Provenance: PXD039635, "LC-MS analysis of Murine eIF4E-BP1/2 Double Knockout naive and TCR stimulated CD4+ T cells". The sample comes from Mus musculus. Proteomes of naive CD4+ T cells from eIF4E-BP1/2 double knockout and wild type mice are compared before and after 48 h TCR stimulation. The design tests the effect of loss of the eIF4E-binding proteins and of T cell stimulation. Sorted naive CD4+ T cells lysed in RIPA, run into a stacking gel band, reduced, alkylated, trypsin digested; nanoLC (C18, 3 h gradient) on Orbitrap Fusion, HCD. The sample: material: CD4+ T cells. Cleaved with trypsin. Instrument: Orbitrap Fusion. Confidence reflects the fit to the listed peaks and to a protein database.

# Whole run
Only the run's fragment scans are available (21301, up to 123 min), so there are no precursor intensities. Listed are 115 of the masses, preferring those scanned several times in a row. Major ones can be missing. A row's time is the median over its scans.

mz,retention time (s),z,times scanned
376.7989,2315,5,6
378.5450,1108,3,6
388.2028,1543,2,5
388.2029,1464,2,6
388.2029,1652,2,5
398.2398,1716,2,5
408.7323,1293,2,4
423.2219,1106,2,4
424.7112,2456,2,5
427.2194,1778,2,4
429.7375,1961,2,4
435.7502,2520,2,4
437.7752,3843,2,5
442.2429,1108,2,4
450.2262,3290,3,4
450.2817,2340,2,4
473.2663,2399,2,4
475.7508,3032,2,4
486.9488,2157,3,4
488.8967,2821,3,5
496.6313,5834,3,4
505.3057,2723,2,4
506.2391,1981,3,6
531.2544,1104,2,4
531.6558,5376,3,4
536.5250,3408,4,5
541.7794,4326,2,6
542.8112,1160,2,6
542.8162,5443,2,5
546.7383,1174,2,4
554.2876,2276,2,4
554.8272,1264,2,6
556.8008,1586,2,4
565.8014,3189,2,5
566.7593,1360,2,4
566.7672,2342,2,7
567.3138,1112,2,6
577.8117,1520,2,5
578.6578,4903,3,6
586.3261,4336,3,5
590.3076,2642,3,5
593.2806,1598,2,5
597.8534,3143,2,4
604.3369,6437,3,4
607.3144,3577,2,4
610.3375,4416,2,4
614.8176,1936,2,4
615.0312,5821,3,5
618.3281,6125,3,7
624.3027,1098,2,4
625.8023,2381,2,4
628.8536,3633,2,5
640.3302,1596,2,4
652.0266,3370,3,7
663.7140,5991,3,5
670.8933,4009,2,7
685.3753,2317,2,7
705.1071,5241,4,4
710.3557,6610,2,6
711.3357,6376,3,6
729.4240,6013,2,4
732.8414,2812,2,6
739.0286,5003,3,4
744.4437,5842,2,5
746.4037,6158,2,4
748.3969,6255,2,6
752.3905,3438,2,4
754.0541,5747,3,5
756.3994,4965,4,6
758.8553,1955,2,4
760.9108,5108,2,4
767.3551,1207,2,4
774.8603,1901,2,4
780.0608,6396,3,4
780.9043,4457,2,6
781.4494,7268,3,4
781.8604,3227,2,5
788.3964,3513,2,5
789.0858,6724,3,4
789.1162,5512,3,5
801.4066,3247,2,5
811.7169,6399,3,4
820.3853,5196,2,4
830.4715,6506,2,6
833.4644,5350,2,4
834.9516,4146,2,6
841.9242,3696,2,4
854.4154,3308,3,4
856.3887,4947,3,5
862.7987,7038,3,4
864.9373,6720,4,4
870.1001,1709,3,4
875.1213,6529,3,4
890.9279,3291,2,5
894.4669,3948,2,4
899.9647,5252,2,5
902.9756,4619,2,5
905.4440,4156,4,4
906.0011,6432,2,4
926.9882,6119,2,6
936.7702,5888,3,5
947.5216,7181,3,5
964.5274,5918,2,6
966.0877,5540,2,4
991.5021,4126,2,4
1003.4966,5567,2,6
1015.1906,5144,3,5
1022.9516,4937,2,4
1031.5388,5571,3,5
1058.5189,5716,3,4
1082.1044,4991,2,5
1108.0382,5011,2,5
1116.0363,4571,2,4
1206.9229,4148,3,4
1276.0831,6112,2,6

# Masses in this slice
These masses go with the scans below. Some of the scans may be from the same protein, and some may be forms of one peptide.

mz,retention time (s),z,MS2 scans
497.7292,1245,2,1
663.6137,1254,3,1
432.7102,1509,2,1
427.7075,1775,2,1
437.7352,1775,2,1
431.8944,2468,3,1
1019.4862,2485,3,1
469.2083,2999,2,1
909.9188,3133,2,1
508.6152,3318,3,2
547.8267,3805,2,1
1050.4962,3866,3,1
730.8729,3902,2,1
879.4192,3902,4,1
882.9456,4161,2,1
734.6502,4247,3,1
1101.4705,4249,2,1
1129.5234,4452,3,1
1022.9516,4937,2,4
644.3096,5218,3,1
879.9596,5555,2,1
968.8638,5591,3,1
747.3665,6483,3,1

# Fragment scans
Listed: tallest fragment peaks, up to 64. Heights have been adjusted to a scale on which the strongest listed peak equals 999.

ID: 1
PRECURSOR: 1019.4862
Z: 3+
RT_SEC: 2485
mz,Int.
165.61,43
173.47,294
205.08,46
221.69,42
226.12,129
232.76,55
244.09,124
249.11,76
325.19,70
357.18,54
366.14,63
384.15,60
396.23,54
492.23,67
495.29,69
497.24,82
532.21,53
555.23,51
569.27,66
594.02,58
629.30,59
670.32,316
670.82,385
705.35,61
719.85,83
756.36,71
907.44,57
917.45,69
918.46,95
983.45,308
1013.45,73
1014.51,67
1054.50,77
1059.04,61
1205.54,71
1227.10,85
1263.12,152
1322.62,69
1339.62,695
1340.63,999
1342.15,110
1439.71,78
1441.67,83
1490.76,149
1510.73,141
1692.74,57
Fragment assignments: 492.23 [y4] | 629.30 [y5 +H] | 983.45 [y8 +PEQ] | 1054.50 [y9 +A] | 1339.62 [y12 +PST] | 670.32 [y12++] | 719.85 [y13++ +V] | 917.45 [y17++] | 705.35 [b8] | 569.27 [y10-H2O++] | 244.09 [b3-H2O] | 357.18 [b4-H2O] | 1205.54 [b13-NH3] | 325.19 [internal PQV] | 396.23 [internal PQVA] | 670.82 [y12++ M+1] | 1340.63 [y12 M+1]
Best candidate: SSSLSAATSSQTNPQVAVPSTAPEQHSEEK at M+1
Probability correct: 0.55
Could also be: another sequence or form, probability 0.45

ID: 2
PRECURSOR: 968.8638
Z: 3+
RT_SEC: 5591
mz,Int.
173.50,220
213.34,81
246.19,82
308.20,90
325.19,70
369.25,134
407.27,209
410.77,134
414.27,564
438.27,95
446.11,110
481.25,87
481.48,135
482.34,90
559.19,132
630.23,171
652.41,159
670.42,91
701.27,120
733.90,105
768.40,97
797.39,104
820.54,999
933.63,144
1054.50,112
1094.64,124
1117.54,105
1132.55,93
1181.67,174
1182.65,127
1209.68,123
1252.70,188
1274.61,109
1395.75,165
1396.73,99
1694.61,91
Fragment assignments: 246.19 [y2 +VK] | 414.27 [y4 +PA] | 820.54 [y8] | 410.77 [y8++] | 933.63 [y9 +L] | 1094.64 [y10 +C(cm)] | 1181.67 [y11 +S] | 1252.70 [y12 +A] | 369.25 [b4] | 482.34 [b5 +L] | 670.42 [b7 +ST] | 1209.68 [b12] | 652.41 [b7-H2O] | 308.20 [internal LPP] | 407.27 [internal PPLV]
Best candidate: LIAALSTPSQQVQESVASC(cm)LPPLVPAVK
Probability correct: 0.90
Could also be: none found

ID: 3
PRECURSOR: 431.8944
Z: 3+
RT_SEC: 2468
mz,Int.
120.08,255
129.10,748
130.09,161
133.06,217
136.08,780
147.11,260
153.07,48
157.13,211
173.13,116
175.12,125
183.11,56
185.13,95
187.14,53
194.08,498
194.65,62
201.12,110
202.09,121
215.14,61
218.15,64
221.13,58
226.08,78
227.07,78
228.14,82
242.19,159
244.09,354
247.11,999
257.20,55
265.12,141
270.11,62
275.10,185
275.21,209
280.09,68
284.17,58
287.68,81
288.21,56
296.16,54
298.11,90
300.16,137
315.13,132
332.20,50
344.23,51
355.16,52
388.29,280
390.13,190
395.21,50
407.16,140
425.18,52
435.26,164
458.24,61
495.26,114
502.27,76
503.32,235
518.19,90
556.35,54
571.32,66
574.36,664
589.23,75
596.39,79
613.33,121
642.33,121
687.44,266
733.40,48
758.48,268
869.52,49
Fragment assignments: 147.11 [y1 +K] | 275.21 [y2 +K] | 388.29 [y3 +L] | 194.65 [y3++] | 503.32 [y4 +D] | 574.36 [y5 +A] | 287.68 [y5++] | 687.44 [y6 +L] | 344.23 [y6++] | 758.48 [y7 +A] | 129.10 [y1-H2O] | 130.09 [y1-NH3] | 257.20 [y2-H2O] | 556.35 [y5-H2O] | 869.52 [y8-NH3] | 435.26 [y8-NH3++] | 275.10 [b2-H2O] | 390.13 [b3-H2O] | 518.19 [b4-H2O] | 589.23 [b5-H2O] | 265.12 [a2] | 157.13 [internal AL-CO] | 185.13 [internal AL] | 242.19 [internal LK] | 244.09 [internal DQ] | 300.16 [internal LAD] | 315.13 [internal DQA] | 407.16 [internal YDQ] | 136.08 [imm Y]
Best candidate: EYDQALADLKK
Probability correct: 0.99
Could also be: none found

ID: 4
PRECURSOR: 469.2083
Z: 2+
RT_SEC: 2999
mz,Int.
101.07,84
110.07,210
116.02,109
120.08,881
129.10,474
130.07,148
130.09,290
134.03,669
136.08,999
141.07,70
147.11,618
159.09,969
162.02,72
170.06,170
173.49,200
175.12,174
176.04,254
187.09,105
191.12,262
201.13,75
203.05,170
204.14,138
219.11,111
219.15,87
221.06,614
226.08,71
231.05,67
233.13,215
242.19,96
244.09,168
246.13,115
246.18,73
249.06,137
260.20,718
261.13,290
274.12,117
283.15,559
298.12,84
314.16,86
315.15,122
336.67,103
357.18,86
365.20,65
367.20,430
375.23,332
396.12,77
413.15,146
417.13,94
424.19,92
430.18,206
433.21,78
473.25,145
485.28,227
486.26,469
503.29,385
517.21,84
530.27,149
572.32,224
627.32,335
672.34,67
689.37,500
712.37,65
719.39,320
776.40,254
Fragment assignments: 147.11 [y1 +K] | 260.20 [y2 +L] | 375.23 [y3 +D] | 503.29 [y4 +Q] | 689.37 [y5 +W] | 776.40 [y6 +S] | 249.06 [b2 +C(cm)S] | 129.10 [y1-H2O] | 130.09 [y1-NH3] | 242.19 [y2-H2O] | 485.28 [y4-H2O] | 486.26 [y4-NH3] | 672.34 [y5-NH3] | 336.67 [y5-NH3++] | 231.05 [b2-H2O] | 417.13 [b3-H2O] | 134.03 [a1] | 221.06 [a2] | 244.09 [internal QD] | 246.13 [internal SW-CO] | 274.12 [internal SW] | 315.15 [internal WQ] | 357.18 [internal QDL] | 430.18 [internal WQD] | 517.21 [internal SWQD] | 101.07 [imm Q] | 159.09 [imm W]
Best candidate: C(cm)SWQDLK
Probability correct: 0.99
Could also be: none found

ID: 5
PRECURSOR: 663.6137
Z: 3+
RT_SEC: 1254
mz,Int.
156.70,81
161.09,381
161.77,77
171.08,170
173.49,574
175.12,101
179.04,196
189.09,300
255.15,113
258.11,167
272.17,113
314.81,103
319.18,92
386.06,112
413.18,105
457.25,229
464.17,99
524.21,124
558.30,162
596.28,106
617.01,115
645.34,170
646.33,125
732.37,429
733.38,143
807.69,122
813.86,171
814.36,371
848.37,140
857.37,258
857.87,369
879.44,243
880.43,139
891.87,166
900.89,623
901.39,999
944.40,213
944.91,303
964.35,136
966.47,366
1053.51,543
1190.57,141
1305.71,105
Fragment assignments: 175.12 [y1 +R] | 272.17 [y2 +P] | 457.25 [y4 +GQ] | 558.30 [y5 +T] | 645.34 [y6 +S] | 732.37 [y7 +S] | 879.44 [y8 +F] | 966.47 [y9 +S] | 1053.51 [y10 +S] | 1190.57 [y11 +H] | 813.86 [y15++] | 857.37 [y16++ +S] | 900.89 [y17++ +S] | 944.40 [y18++ +S] | 189.09 [b2 +TS] | 255.15 [y2-NH3] | 848.37 [y16-H2O++] | 891.87 [y17-H2O++] | 171.08 [b2-H2O] | 258.11 [b3-H2O] | 161.09 [a2] | 857.87 [y16++ M+1] | 901.39 [y17++ M+1] | 944.91 [y18++ M+1]
Best candidate: TSSSSC(cm)STHSSFSSTGQPR
Probability correct: 0.99
Could also be: none found

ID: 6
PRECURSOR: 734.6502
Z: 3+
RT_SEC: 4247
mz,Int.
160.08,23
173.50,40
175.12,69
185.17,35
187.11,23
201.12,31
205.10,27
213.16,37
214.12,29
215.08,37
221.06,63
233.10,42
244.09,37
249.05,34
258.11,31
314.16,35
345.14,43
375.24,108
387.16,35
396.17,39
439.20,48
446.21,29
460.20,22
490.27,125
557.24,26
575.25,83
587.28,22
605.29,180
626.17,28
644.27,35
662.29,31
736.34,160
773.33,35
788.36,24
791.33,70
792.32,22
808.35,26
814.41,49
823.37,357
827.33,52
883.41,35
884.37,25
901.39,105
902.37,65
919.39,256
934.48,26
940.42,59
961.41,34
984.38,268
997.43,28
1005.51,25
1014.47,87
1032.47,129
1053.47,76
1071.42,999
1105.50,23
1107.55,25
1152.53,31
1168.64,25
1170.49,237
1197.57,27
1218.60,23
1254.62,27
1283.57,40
Fragment assignments: 175.12 [y1 +R] | 375.24 [y3 +TV] | 490.27 [y4 +D] | 605.29 [y5 +D] | 736.34 [y6 +M] | 823.37 [y7 +S] | 984.38 [y8 +C(cm)] | 1071.42 [y9 +S] | 1170.49 [y10 +V] | 1283.57 [y11 +L] | 233.10 [b2 +MT] | 446.21 [b4 +VN] | 575.25 [b5 +E] | 662.29 [b6 +S] | 791.33 [b7 +E] | 919.39 [b8 +Q] | 1032.47 [b9 +L] | 215.08 [b2-H2O] | 314.16 [b3-H2O] | 557.24 [b5-H2O] | 1014.47 [b9-H2O] | 205.10 [a2] | 185.17 [internal LV-CO] | 187.11 [internal VS] | 201.12 [internal TV] | 213.16 [internal LV] | 214.12 [internal VN] | 221.06 [internal SC(cm)-CO] | 244.09 [internal NE] | 249.05 [internal SC(cm)] | 258.11 [internal EQ] | 345.14 [internal SEQ]
Best candidate: MTVNESEQLVSC(cm)SMDDTVR
Probability correct: 0.99
Could also be: none found

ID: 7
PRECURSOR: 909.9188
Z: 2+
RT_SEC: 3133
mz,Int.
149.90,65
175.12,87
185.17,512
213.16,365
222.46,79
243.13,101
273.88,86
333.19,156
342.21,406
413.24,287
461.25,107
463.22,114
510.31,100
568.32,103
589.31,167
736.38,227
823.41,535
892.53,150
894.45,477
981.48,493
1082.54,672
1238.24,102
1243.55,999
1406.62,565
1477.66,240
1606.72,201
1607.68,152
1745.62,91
Fragment assignments: 175.12 [y1 +R] | 333.19 [y3 +GT] | 461.25 [y4 +Q] | 589.31 [y5 +Q] | 736.38 [y6 +F] | 823.41 [y7 +S] | 894.45 [y8 +A] | 981.48 [y9 +S] | 1082.54 [y10 +T] | 1243.55 [y11 +C(cm)] | 1406.62 [y12 +Y] | 1477.66 [y13 +A] | 1606.72 [y14 +E] | 213.16 [b2 +VI] | 342.21 [b3 +E] | 413.24 [b4 +A] | 185.17 [a2] | 243.13 [internal IE]
Best candidate: VIEAYC(cm)TSASFQQGTR
Probability correct: 0.99
Could also be: none found

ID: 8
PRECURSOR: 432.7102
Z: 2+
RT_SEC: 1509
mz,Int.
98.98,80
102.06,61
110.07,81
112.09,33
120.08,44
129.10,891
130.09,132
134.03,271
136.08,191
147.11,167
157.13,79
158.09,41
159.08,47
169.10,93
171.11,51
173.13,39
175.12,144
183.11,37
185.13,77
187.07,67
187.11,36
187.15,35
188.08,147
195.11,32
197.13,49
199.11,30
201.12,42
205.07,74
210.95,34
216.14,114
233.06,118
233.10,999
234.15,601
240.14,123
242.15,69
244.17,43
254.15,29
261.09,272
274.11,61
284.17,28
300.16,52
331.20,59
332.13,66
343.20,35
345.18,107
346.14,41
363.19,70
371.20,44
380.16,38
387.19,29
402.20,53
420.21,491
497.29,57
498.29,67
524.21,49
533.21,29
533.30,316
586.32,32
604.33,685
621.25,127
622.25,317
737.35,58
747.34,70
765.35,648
Fragment assignments: 147.11 [y1 +K] | 234.15 [y2 +S] | 363.19 [y3 +E] | 420.21 [y4 +G] | 533.30 [y5 +L] | 604.33 [y6 +A] | 765.35 [y7 +C(cm)] | 261.09 [b2 +VC(cm)] | 332.13 [b3 +A] | 129.10 [y1-H2O] | 130.09 [y1-NH3] | 216.14 [y2-H2O] | 345.18 [y3-H2O] | 402.20 [y4-H2O] | 586.32 [y6-H2O] | 747.34 [y7-H2O] | 233.10 [a2] | 157.13 [internal AL-CO] | 159.08 [internal GE-CO] | 171.11 [internal LG] | 185.13 [internal AL] | 187.07 [internal GE] | 205.07 [internal C(cm)A-CO] | 233.06 [internal C(cm)A] | 242.15 [internal ALG] | 274.11 [internal GES] | 300.16 [internal LGE] | 346.14 [internal C(cm)AL] | 371.20 [internal ALGE] | 387.19 [internal LGES] | 102.06 [imm E]
Best candidate: VC(cm)ALGESK
Probability correct: 0.99
Could also be: none found

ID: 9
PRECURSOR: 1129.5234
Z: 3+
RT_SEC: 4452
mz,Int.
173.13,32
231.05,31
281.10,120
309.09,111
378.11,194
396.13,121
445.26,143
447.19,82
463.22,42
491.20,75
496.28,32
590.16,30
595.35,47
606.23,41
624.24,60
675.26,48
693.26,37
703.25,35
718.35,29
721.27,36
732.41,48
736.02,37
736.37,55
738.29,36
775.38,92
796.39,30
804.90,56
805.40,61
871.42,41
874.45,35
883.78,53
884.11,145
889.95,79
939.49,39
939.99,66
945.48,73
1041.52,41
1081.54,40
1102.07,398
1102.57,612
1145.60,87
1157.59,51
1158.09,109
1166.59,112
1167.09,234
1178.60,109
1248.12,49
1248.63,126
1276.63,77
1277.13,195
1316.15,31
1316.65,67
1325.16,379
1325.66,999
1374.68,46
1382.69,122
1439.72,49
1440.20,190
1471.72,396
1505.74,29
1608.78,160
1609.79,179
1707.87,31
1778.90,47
Fragment assignments: 445.26 [y4] | 718.35 [y7 +GTD] | 775.38 [y8 +G] | 874.45 [y9 +V] | 945.48 [y10 +A] | 1145.60 [y12 +TV] | 1374.68 [y15 +GGD] | 1471.72 [y16 +P] | 736.37 [y16++] | 1608.78 [y17 +H] | 804.90 [y17++] | 1707.87 [y18 +V] | 1778.90 [y19 +A] | 889.95 [y19++] | 939.49 [y20++ +V] | 1102.07 [y23++ +PEV] | 1166.59 [y24++ +E] | 1248.12 [y25++ +Y] | 1276.63 [y26++ +G] | 1325.16 [y27++ +P] | 309.09 [b2 +C(cm)F] | 396.13 [b3 +S] | 624.24 [b5 +ID] | 738.29 [b6 +N] | 796.39 [y17-NH3++] | 1157.59 [y24-H2O++] | 1158.09 [y24-NH3++] | 1316.15 [y27-H2O++] | 1316.65 [y27-NH3++] | 378.11 [b3-H2O] | 491.20 [b4-H2O] | 606.23 [b5-H2O] | 281.10 [a2] | 447.19 [internal PGYE] | 496.28 [internal PEVVA] | 595.35 [internal PEVVAV] | 805.40 [y17++ M+1] | 939.99 [y20++ M+1] | 1102.57 [y23++ M+1] | 1167.09 [y24++ M+1] | 1248.63 [y25++ M+1] | 1277.13 [y26++ M+1] | 1325.66 [y27++ M+1] | 1609.79 [y17 M+1]
Best candidate: C(cm)FSIDNPGYEPEVVAVHPGGDTVAVGGTDGNVR
Probability correct: 0.99
Could also be: none found

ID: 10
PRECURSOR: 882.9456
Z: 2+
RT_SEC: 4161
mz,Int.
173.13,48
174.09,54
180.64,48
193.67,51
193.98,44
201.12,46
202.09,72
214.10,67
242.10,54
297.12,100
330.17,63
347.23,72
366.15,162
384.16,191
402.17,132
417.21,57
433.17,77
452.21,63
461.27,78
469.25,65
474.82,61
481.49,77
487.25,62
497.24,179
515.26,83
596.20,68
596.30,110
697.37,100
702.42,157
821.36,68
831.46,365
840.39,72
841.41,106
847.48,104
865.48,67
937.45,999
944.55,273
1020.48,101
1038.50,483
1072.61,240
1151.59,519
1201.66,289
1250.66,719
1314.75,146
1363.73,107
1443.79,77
Fragment assignments: 840.39 [y8] | 937.45 [y9 +P] | 1038.50 [y10 +T] | 1151.59 [y11 +I] | 1250.66 [y12 +V] | 1363.73 [y13 +I] | 402.17 [b4] | 515.26 [b5 +I] | 201.12 [y2-NH3] | 433.17 [y4-NH3] | 1020.48 [y10-H2O] | 297.12 [b3-H2O] | 384.16 [b4-H2O] | 497.24 [b5-H2O] | 487.25 [a5] | 174.09 [internal NS-CO] | 202.09 [internal NS]
Best candidate: EANSIVITPGYGLC(cm)AAK
Probability correct: 0.90
Could also be: none found

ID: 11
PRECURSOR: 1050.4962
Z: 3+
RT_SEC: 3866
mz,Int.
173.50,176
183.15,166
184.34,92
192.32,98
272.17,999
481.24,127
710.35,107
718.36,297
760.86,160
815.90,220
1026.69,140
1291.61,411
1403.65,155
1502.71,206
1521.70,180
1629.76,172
Fragment assignments: 272.17 [y2 +PR] | 718.36 [y6] | 1291.61 [b13] | 710.35 [b14++ +Q] | 760.86 [b15++ +T] | 1502.71 [b15-H2O]
Best candidate: GSLSTTSHFSSQAQTPIQGSSDLNPFSDPR
Probability correct: 0.60
Could also be: another sequence or form, probability 0.40

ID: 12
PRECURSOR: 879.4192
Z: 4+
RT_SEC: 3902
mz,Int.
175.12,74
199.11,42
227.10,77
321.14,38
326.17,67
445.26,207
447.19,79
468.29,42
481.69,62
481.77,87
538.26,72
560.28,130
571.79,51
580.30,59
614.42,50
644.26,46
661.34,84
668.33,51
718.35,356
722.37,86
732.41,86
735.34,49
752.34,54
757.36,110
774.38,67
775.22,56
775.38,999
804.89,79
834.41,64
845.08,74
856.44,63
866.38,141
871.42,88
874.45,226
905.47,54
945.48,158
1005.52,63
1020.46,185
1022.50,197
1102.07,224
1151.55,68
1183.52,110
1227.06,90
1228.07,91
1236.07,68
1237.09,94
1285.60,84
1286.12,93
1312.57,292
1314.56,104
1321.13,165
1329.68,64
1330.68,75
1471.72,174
Compared with scan 9, the neutral mass is about 128.10 Da heavier. Recurring here: that scan's y4, y7, y8, y9, y10, y16, y17++ and y23++. Moved by the same mass: that scan's b5 to 752.34 (b6 here), b6 to 866.38 (b7 here).
Fragment assignments: 175.12 [y1 +R] | 445.26 [y4 +GNV] | 560.28 [y5 +D] | 661.34 [y6 +T] | 718.35 [y7 +G] | 775.38 [y8 +G] | 874.45 [y9 +V] | 945.48 [y10 +A] | 1471.72 [y16] | 804.89 [y17++ +H] | 1102.07 [y23++] | 752.34 [b6] | 866.38 [b7 +N] | 1020.46 [b9 +PG] | 1183.52 [b10 +Y] | 1312.57 [b11 +E] | 1022.50 [b18++] | 1236.07 [b23++] | 1285.60 [b24++ +V] | 1321.13 [b25++ +A] | 757.36 [y8-H2O] | 856.44 [y9-H2O] | 1227.06 [b23-H2O++] | 199.11 [internal EP-CO] | 227.10 [internal EP] | 326.17 [internal PEV] | 447.19 [internal PGYE]
Best candidate: KC(cm)FSIDNPGYEPEVVAVHPGGDTVAVGGTDGNVR
Probability correct: 0.90
Could also be: none found

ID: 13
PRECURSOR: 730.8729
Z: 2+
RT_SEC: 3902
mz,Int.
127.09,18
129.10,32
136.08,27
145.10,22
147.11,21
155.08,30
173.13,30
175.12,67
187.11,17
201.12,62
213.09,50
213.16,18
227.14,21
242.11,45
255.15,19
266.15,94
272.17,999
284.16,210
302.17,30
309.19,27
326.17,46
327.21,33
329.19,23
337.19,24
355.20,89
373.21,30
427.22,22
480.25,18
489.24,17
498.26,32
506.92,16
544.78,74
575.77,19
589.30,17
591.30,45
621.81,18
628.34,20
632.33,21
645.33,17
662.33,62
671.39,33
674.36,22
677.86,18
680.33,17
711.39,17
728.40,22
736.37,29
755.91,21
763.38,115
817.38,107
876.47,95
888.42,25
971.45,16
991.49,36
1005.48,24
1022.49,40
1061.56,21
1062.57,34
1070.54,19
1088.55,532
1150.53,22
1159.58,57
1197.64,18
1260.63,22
Fragment assignments: 175.12 [y1 +R] | 272.17 [y2 +P] | 591.30 [y5 +FGD] | 662.33 [y6 +A] | 763.38 [y7 +T] | 876.47 [y8 +L] | 991.49 [y9 +D] | 1088.55 [y10 +P] | 544.78 [y10++] | 1159.58 [y11 +A] | 1260.63 [y12 +T] | 201.12 [b2 +LS] | 302.17 [b3 +T] | 373.21 [b4 +A] | 255.15 [y2-NH3] | 1070.54 [y10-H2O] | 621.81 [y12-H2O++] | 284.16 [b3-H2O] | 355.20 [b4-H2O] | 173.13 [a2] | 213.09 [internal PD] | 326.17 [internal PDL] | 427.22 [internal PDLT] | 498.26 [internal PDLTA] | 645.33 [internal PDLTAF]
Best candidate: LSTAPDLTAFGDPR
Probability correct: 0.99
Could also be: none found

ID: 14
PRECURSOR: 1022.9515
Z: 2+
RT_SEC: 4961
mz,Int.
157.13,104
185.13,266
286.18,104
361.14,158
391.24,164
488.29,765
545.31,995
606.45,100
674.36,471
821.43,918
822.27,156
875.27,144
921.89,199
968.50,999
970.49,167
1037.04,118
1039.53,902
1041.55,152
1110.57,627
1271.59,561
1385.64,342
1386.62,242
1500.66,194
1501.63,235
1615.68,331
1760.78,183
Fragment assignments: 391.24 [y3 +PFK] | 488.29 [y4 +P] | 545.31 [y5 +G] | 674.36 [y6 +E] | 821.43 [y7 +F] | 968.50 [y8 +F] | 1039.53 [y9 +A] | 1110.57 [y10 +A] | 1271.59 [y11 +C(cm)] | 1385.64 [y12 +N] | 1500.66 [y13 +D] | 1615.68 [y14 +D] | 185.13 [b2 +LA] | 286.18 [b3 +T] | 921.89 [y17-H2O++] | 157.13 [a2] | 361.14 [internal TGSD]
Best candidate: LATGSDDNC(cm)AAFFEGPPFK
Probability correct: 0.99
Could also be: none found

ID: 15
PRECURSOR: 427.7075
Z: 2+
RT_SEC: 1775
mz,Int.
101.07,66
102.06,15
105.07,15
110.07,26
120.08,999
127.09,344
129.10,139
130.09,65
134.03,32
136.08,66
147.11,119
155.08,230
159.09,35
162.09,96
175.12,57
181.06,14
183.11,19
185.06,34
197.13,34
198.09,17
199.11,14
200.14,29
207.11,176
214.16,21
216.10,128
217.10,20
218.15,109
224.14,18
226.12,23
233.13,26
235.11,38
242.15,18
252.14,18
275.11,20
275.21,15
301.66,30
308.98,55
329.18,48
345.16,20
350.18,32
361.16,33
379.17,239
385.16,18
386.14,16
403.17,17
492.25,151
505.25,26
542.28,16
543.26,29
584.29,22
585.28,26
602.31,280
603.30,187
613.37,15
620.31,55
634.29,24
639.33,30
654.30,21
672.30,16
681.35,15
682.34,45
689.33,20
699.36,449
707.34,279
Fragment assignments: 147.11 [y1 +K] | 218.15 [y2 +A] | 379.17 [y3 +C(cm)] | 492.25 [y4 +I] | 620.31 [y5 +Q] | 707.34 [y6 +S] | 235.11 [b2 +FS] | 129.10 [y1-H2O] | 130.09 [y1-NH3] | 200.14 [y2-H2O] | 361.16 [y3-H2O] | 689.33 [y6-H2O] | 217.10 [b2-H2O] | 345.16 [b3-H2O] | 207.11 [a2] | 198.09 [internal SQ-H2O] | 214.16 [internal QI-CO] | 216.10 [internal SQ] | 242.15 [internal QI] | 275.11 [internal IC(cm)] | 329.18 [internal SQI] | 403.17 [internal QIC(cm)] | 101.07 [imm Q] | 120.08 [imm F]
Best candidate: FSQIC(cm)AK
Probability correct: 0.99
Could also be: none found
Further peaks fit a co-eluting peptide: GPPPSWGR, 2+, precursor 427.22. Ions: 155.08 [b2] | 175.12 [y1] | 252.14 [b3] | 505.25 [y4] | 602.31 [y5] | 699.36 [y6]

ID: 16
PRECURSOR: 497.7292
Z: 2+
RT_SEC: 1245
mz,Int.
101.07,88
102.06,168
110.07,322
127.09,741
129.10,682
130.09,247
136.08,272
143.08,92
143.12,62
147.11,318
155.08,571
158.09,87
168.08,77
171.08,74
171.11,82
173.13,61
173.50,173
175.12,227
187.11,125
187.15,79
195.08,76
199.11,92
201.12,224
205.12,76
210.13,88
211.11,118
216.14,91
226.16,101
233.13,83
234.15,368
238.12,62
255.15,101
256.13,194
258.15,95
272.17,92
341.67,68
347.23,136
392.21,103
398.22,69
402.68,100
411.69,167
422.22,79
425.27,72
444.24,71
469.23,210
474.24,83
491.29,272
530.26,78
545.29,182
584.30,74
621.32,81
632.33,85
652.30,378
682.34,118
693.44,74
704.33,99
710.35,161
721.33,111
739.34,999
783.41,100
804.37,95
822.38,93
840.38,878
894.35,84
Fragment assignments: 147.11 [y1 +K] | 234.15 [y2 +S] | 347.23 [y3 +L] | 491.29 [y5 +GS] | 652.30 [y6 +C(cm)] | 739.34 [y7 +S] | 840.38 [y8 +T] | 469.23 [y9++ +P] | 155.08 [b2 +GP] | 256.13 [b3 +T] | 129.10 [y1-H2O] | 130.09 [y1-NH3] | 216.14 [y2-H2O] | 721.33 [y7-H2O] | 822.38 [y8-H2O] | 411.69 [y8-H2O++] | 238.12 [b3-H2O] | 127.09 [a2] | 171.11 [internal PT-CO] | 173.13 [internal SL-CO] | 199.11 [internal PT] | 201.12 [internal SL] | 258.15 [internal GSL]
Best candidate: GPTSC(cm)GSLSK
Probability correct: 0.99
Could also be: none found

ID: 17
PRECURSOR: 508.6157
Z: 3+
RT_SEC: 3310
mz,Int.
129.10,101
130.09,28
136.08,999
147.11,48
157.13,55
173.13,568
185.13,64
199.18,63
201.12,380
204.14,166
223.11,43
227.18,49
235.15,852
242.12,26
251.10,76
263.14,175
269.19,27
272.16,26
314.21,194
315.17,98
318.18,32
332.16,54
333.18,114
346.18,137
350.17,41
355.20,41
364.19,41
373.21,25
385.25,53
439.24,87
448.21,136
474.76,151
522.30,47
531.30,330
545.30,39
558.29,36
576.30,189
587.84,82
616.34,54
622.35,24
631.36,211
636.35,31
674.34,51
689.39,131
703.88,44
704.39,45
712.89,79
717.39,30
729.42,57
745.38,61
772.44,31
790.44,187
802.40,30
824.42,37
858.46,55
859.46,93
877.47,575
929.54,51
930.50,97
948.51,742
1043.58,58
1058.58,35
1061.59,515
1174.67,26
Fragment assignments: 147.11 [y1 +K] | 204.14 [y2 +G] | 333.18 [y3 +E] | 448.21 [y4 +D] | 576.30 [y5 +K] | 689.39 [y6 +L] | 790.44 [y7 +T] | 877.47 [y8 +S] | 439.24 [y8++] | 948.51 [y9 +A] | 474.76 [y9++] | 1061.59 [y10 +L] | 531.30 [y10++] | 1174.67 [y11 +I] | 587.84 [y11++] | 631.36 [y12++ +S] | 712.89 [y13++ +Y] | 263.14 [b2 +VY] | 350.17 [b3 +S] | 129.10 [y1-H2O] | 130.09 [y1-NH3] | 315.17 [y3-H2O] | 558.29 [y5-H2O] | 859.46 [y8-H2O] | 930.50 [y9-H2O] | 1043.58 [y10-H2O] | 522.30 [y10-H2O++] | 622.35 [y12-H2O++] | 703.88 [y13-H2O++] | 332.16 [b3-H2O] | 235.15 [a2] | 157.13 [internal LA-CO] | 173.13 [internal SI-CO] | 185.13 [internal LA] | 199.18 [internal IL-CO] | 201.12 [internal SI] | 223.11 [internal YS-CO] | 227.18 [internal IL] | 251.10 [internal YS] | 272.16 [internal LAS] | 314.21 [internal SIL] | 346.18 [internal YSI-H2O] | 364.19 [internal YSI] | 373.21 [internal LAST] | 385.25 [internal SILA] | 136.08 [imm Y] | 704.39 [y13-H2O++ M+1]
Best candidate: VYSILASTLKDEGK
Probability correct: 0.99
Could also be: none found

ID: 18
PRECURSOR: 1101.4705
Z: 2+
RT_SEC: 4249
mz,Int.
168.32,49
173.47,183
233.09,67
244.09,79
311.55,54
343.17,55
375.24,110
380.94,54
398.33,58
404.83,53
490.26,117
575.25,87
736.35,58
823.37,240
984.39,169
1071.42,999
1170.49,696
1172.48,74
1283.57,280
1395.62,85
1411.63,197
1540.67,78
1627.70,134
The same neutral mass as scan 6, at another charge and at about the same time. Recurring here: that scan's b5, y3, y4, y7, y8, y9, y10 and y11.
Fragment assignments: 375.24 [y3 +TVR] | 490.26 [y4 +D] | 823.37 [y7 +SMD] | 984.39 [y8 +C(cm)] | 1071.42 [y9 +S] | 1170.49 [y10 +V] | 1283.57 [y11 +L] | 1411.63 [y12 +Q] | 1540.67 [y13 +E] | 1627.70 [y14 +S] | 233.09 [b2 +MT] | 575.25 [b5 +VNE] | 244.09 [internal NE] | 343.17 [internal VNE]
Best candidate: MTVNESEQLVSC(cm)SMDDTVR
Probability correct: 0.99
Could also be: none found

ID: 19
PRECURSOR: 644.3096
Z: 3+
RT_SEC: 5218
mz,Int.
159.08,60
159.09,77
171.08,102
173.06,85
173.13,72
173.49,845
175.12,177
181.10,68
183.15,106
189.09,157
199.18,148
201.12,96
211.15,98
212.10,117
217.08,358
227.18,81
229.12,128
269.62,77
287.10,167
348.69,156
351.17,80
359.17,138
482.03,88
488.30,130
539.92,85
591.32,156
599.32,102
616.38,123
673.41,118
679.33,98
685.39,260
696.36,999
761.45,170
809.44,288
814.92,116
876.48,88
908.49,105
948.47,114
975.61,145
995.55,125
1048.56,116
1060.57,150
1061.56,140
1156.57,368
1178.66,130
Fragment assignments: 175.12 [y1 +R] | 599.32 [y4 +THW] | 696.36 [y5 +P] | 348.69 [y5++] | 809.44 [y6 +L] | 908.49 [y7 +V] | 995.55 [y8 +S] | 1156.57 [y9 +C(cm)] | 217.08 [b2 +TD] | 679.33 [y5-NH3] | 189.09 [a2] | 359.17 [internal PNF] | 159.09 [imm W]
Best candidate: TDSPNFLC(cm)SVLPTHWR
Probability correct: 0.99
Could also be: none found

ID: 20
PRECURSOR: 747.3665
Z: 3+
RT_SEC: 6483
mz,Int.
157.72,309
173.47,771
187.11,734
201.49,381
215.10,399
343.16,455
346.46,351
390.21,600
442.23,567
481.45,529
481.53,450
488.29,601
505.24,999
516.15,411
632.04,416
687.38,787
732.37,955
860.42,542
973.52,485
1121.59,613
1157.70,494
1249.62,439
Fragment assignments: 390.21 [y3 +SQR] | 505.24 [y4 +D] | 732.37 [y6 +QV] | 860.42 [y7 +Q] | 973.52 [y8 +L] | 1249.62 [y10 +EF] | 215.10 [b2 +DV] | 343.16 [b3 +Q] | 442.23 [b4 +V] | 187.11 [a2]
Best candidate: DVQVSSEVFEFLQQVDSQR
Probability correct: 0.99
Could also be: none found

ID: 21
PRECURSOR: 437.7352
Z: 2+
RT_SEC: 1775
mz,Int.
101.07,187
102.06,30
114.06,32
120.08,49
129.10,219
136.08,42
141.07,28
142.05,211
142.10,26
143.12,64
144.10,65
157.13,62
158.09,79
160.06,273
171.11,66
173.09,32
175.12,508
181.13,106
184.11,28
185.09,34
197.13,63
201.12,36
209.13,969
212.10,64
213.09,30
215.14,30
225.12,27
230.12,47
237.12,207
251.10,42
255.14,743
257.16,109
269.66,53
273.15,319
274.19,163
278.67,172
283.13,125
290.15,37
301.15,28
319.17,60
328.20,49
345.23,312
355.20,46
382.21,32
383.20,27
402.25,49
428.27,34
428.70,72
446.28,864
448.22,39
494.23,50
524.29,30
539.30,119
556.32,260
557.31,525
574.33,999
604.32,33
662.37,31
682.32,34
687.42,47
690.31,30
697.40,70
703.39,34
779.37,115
Fragment assignments: 175.12 [y1 +R] | 290.15 [y2 +D] | 201.12 [b2 +IS] | 158.09 [y1-NH3]
Best candidate: ISAVDVDR
Probability correct: 0.40
Could also be: another sequence or form, probability 0.60

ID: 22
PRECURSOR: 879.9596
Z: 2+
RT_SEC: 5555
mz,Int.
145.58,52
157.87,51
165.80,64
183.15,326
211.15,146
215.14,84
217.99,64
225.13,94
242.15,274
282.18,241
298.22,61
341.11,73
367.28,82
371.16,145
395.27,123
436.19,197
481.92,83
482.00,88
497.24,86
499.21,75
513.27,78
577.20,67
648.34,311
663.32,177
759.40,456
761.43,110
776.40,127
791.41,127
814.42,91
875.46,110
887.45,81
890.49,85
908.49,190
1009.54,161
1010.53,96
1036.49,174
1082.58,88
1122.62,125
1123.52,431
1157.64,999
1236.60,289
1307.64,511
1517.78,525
Fragment assignments: 436.19 [y4] | 663.32 [y6 +NI] | 776.40 [y7 +L] | 875.46 [y8 +V] | 1036.49 [y9 +C(cm)] | 1123.52 [y10 +S] | 1236.60 [y11 +L] | 1307.64 [y12 +A] | 1517.78 [y14 +PI] | 759.40 [y14++] | 242.15 [b2 +LQ] | 814.42 [y15-H2O++] | 225.13 [b2-NH3] | 183.15 [internal PI-CO] | 211.15 [internal PI] | 282.18 [internal PIA] | 298.22 [internal IAL] | 395.27 [internal PIAL]
Best candidate: LQPIALSC(cm)VLNIGAC(cm)K
Probability correct: 0.99
Could also be: none found

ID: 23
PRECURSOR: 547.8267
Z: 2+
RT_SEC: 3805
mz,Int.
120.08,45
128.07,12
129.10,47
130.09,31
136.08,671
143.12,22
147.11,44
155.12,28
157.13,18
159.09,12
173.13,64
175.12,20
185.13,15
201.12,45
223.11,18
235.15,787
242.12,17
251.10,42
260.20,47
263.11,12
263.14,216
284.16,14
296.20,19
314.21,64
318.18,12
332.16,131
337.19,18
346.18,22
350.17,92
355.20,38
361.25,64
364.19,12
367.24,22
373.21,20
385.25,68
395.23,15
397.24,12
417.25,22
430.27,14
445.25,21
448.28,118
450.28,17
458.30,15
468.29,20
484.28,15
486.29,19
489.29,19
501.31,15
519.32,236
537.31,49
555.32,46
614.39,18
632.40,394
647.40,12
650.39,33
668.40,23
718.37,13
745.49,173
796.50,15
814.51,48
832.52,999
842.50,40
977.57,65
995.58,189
Against scan 17, this peptide measures about 429.19 Da lighter. The peaks in common include scan 17's b2, b3 and y1. Moved by the same mass: that scan's y6 to 260.20 (y2 here), y7 to 361.25 (y3 here), y8 to 448.28 (y4 here), y9 to 519.32 (y5 here), y10 to 632.40 (y6 here).
Fragment assignments: 147.11 [y1 +K] | 260.20 [y2 +L] | 361.25 [y3 +T] | 448.28 [y4 +S] | 519.32 [y5 +A] | 632.40 [y6 +L] | 745.49 [y7 +I] | 832.52 [y8 +S] | 995.58 [y9 +Y] | 263.14 [b2 +VY] | 350.17 [b3 +S] | 129.10 [y1-H2O] | 130.09 [y1-NH3] | 430.27 [y4-H2O] | 501.31 [y5-H2O] | 614.39 [y6-H2O] | 814.51 [y8-H2O] | 977.57 [y9-H2O] | 489.29 [y9-H2O++] | 332.16 [b3-H2O] | 445.25 [b4-H2O] | 235.15 [a2] | 157.13 [internal LA-CO] | 173.13 [internal SI-CO] | 185.13 [internal LA] | 201.12 [internal SI] | 223.11 [internal YS-CO] | 251.10 [internal YS] | 296.20 [internal SIL-H2O] | 314.21 [internal SIL] | 346.18 [internal YSI-H2O] | 364.19 [internal YSI] | 373.21 [internal LAST] | 385.25 [internal SILA] | 136.08 [imm Y]
Best candidate: VYSILASTLK
Probability correct: 0.99
Could also be: none found

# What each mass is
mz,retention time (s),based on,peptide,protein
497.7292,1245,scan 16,GPTSC(cm)GSLSK,Arhgef6
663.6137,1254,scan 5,TSSSSC(cm)STHSSFSSTGQPR,Arhgef6
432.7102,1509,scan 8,VC(cm)ALGESK,Wdr1
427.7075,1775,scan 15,FSQIC(cm)AK,Atp5f1e
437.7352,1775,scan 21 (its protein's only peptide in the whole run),ISAVDVDR (only a guess),"Dzip1l, if the peptide is right (rests on one peptide)"
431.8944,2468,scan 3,EYDQALADLKK,Ppid
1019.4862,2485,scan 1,SSSLSAATSSQTNPQVAVPSTAPEQHSEEK at M+1 (uncertain),"Arhgef6, if the peptide is right"
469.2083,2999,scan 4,C(cm)SWQDLK,Srsf6 (or a close relative)
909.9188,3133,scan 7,VIEAYC(cm)TSASFQQGTR,Arhgef6
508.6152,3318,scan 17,VYSILASTLKDEGK,Wdr1
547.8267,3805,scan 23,VYSILASTLK,Wdr1
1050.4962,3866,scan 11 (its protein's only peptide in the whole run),GSLSTTSHFSSQAQTPIQGSSDLNPFSDPR (uncertain),"Runx3, if the peptide is right (rests on one peptide)"
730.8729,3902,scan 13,LSTAPDLTAFGDPR,Runx1
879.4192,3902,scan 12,KC(cm)FSIDNPGYEPEVVAVHPGGDTVAVGGTDGNVR,Wdr1
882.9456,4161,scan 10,EANSIVITPGYGLC(cm)AAK,Nnt
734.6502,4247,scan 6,MTVNESEQLVSC(cm)SMDDTVR,Wdr1
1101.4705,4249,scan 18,MTVNESEQLVSC(cm)SMDDTVR,Wdr1
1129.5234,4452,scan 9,C(cm)FSIDNPGYEPEVVAVHPGGDTVAVGGTDGNVR,Wdr1
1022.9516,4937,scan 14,LATGSDDNC(cm)AAFFEGPPFK,Wdr1
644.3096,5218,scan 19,TDSPNFLC(cm)SVLPTHWR,Runx1
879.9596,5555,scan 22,LQPIALSC(cm)VLNIGAC(cm)K,Ppid
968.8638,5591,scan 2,LIAALSTPSQQVQESVASC(cm)LPPLVPAVK,Gcn1
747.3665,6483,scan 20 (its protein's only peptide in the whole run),DVQVSSEVFEFLQQVDSQR,Parp14 (rests on one peptide)

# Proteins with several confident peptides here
- Scans 3 and 22: 2 peptides of Peptidyl-prolyl cis-trans isomerase D (Ppid, Q9CR16). These scans cover residues 268-283 and 322-332 of its 370 residues.
- Scans 5, 7 and 16: 3 peptides of Rho guanine nucleotide exchange factor 6 (Arhgef6, Q8K4I3). These scans cover residues 548-576 and 661-676 of its 771 residues. Scan 1 may belong here too.
- Scans 6, 8, 9, 12, 14, 17, 18 and 23: 7 peptides of WD repeat-containing protein 1 (Wdr1, O88342). These scans cover residues 162-180, 224-231, 371-389 and 437-484 of its 606 residues.
- Scans 13 and 19: 2 peptides of Runt-related transcription factor 1 (Runx1, Q03347). These scans cover residues 65-80 and 294-307 of its 451 residues.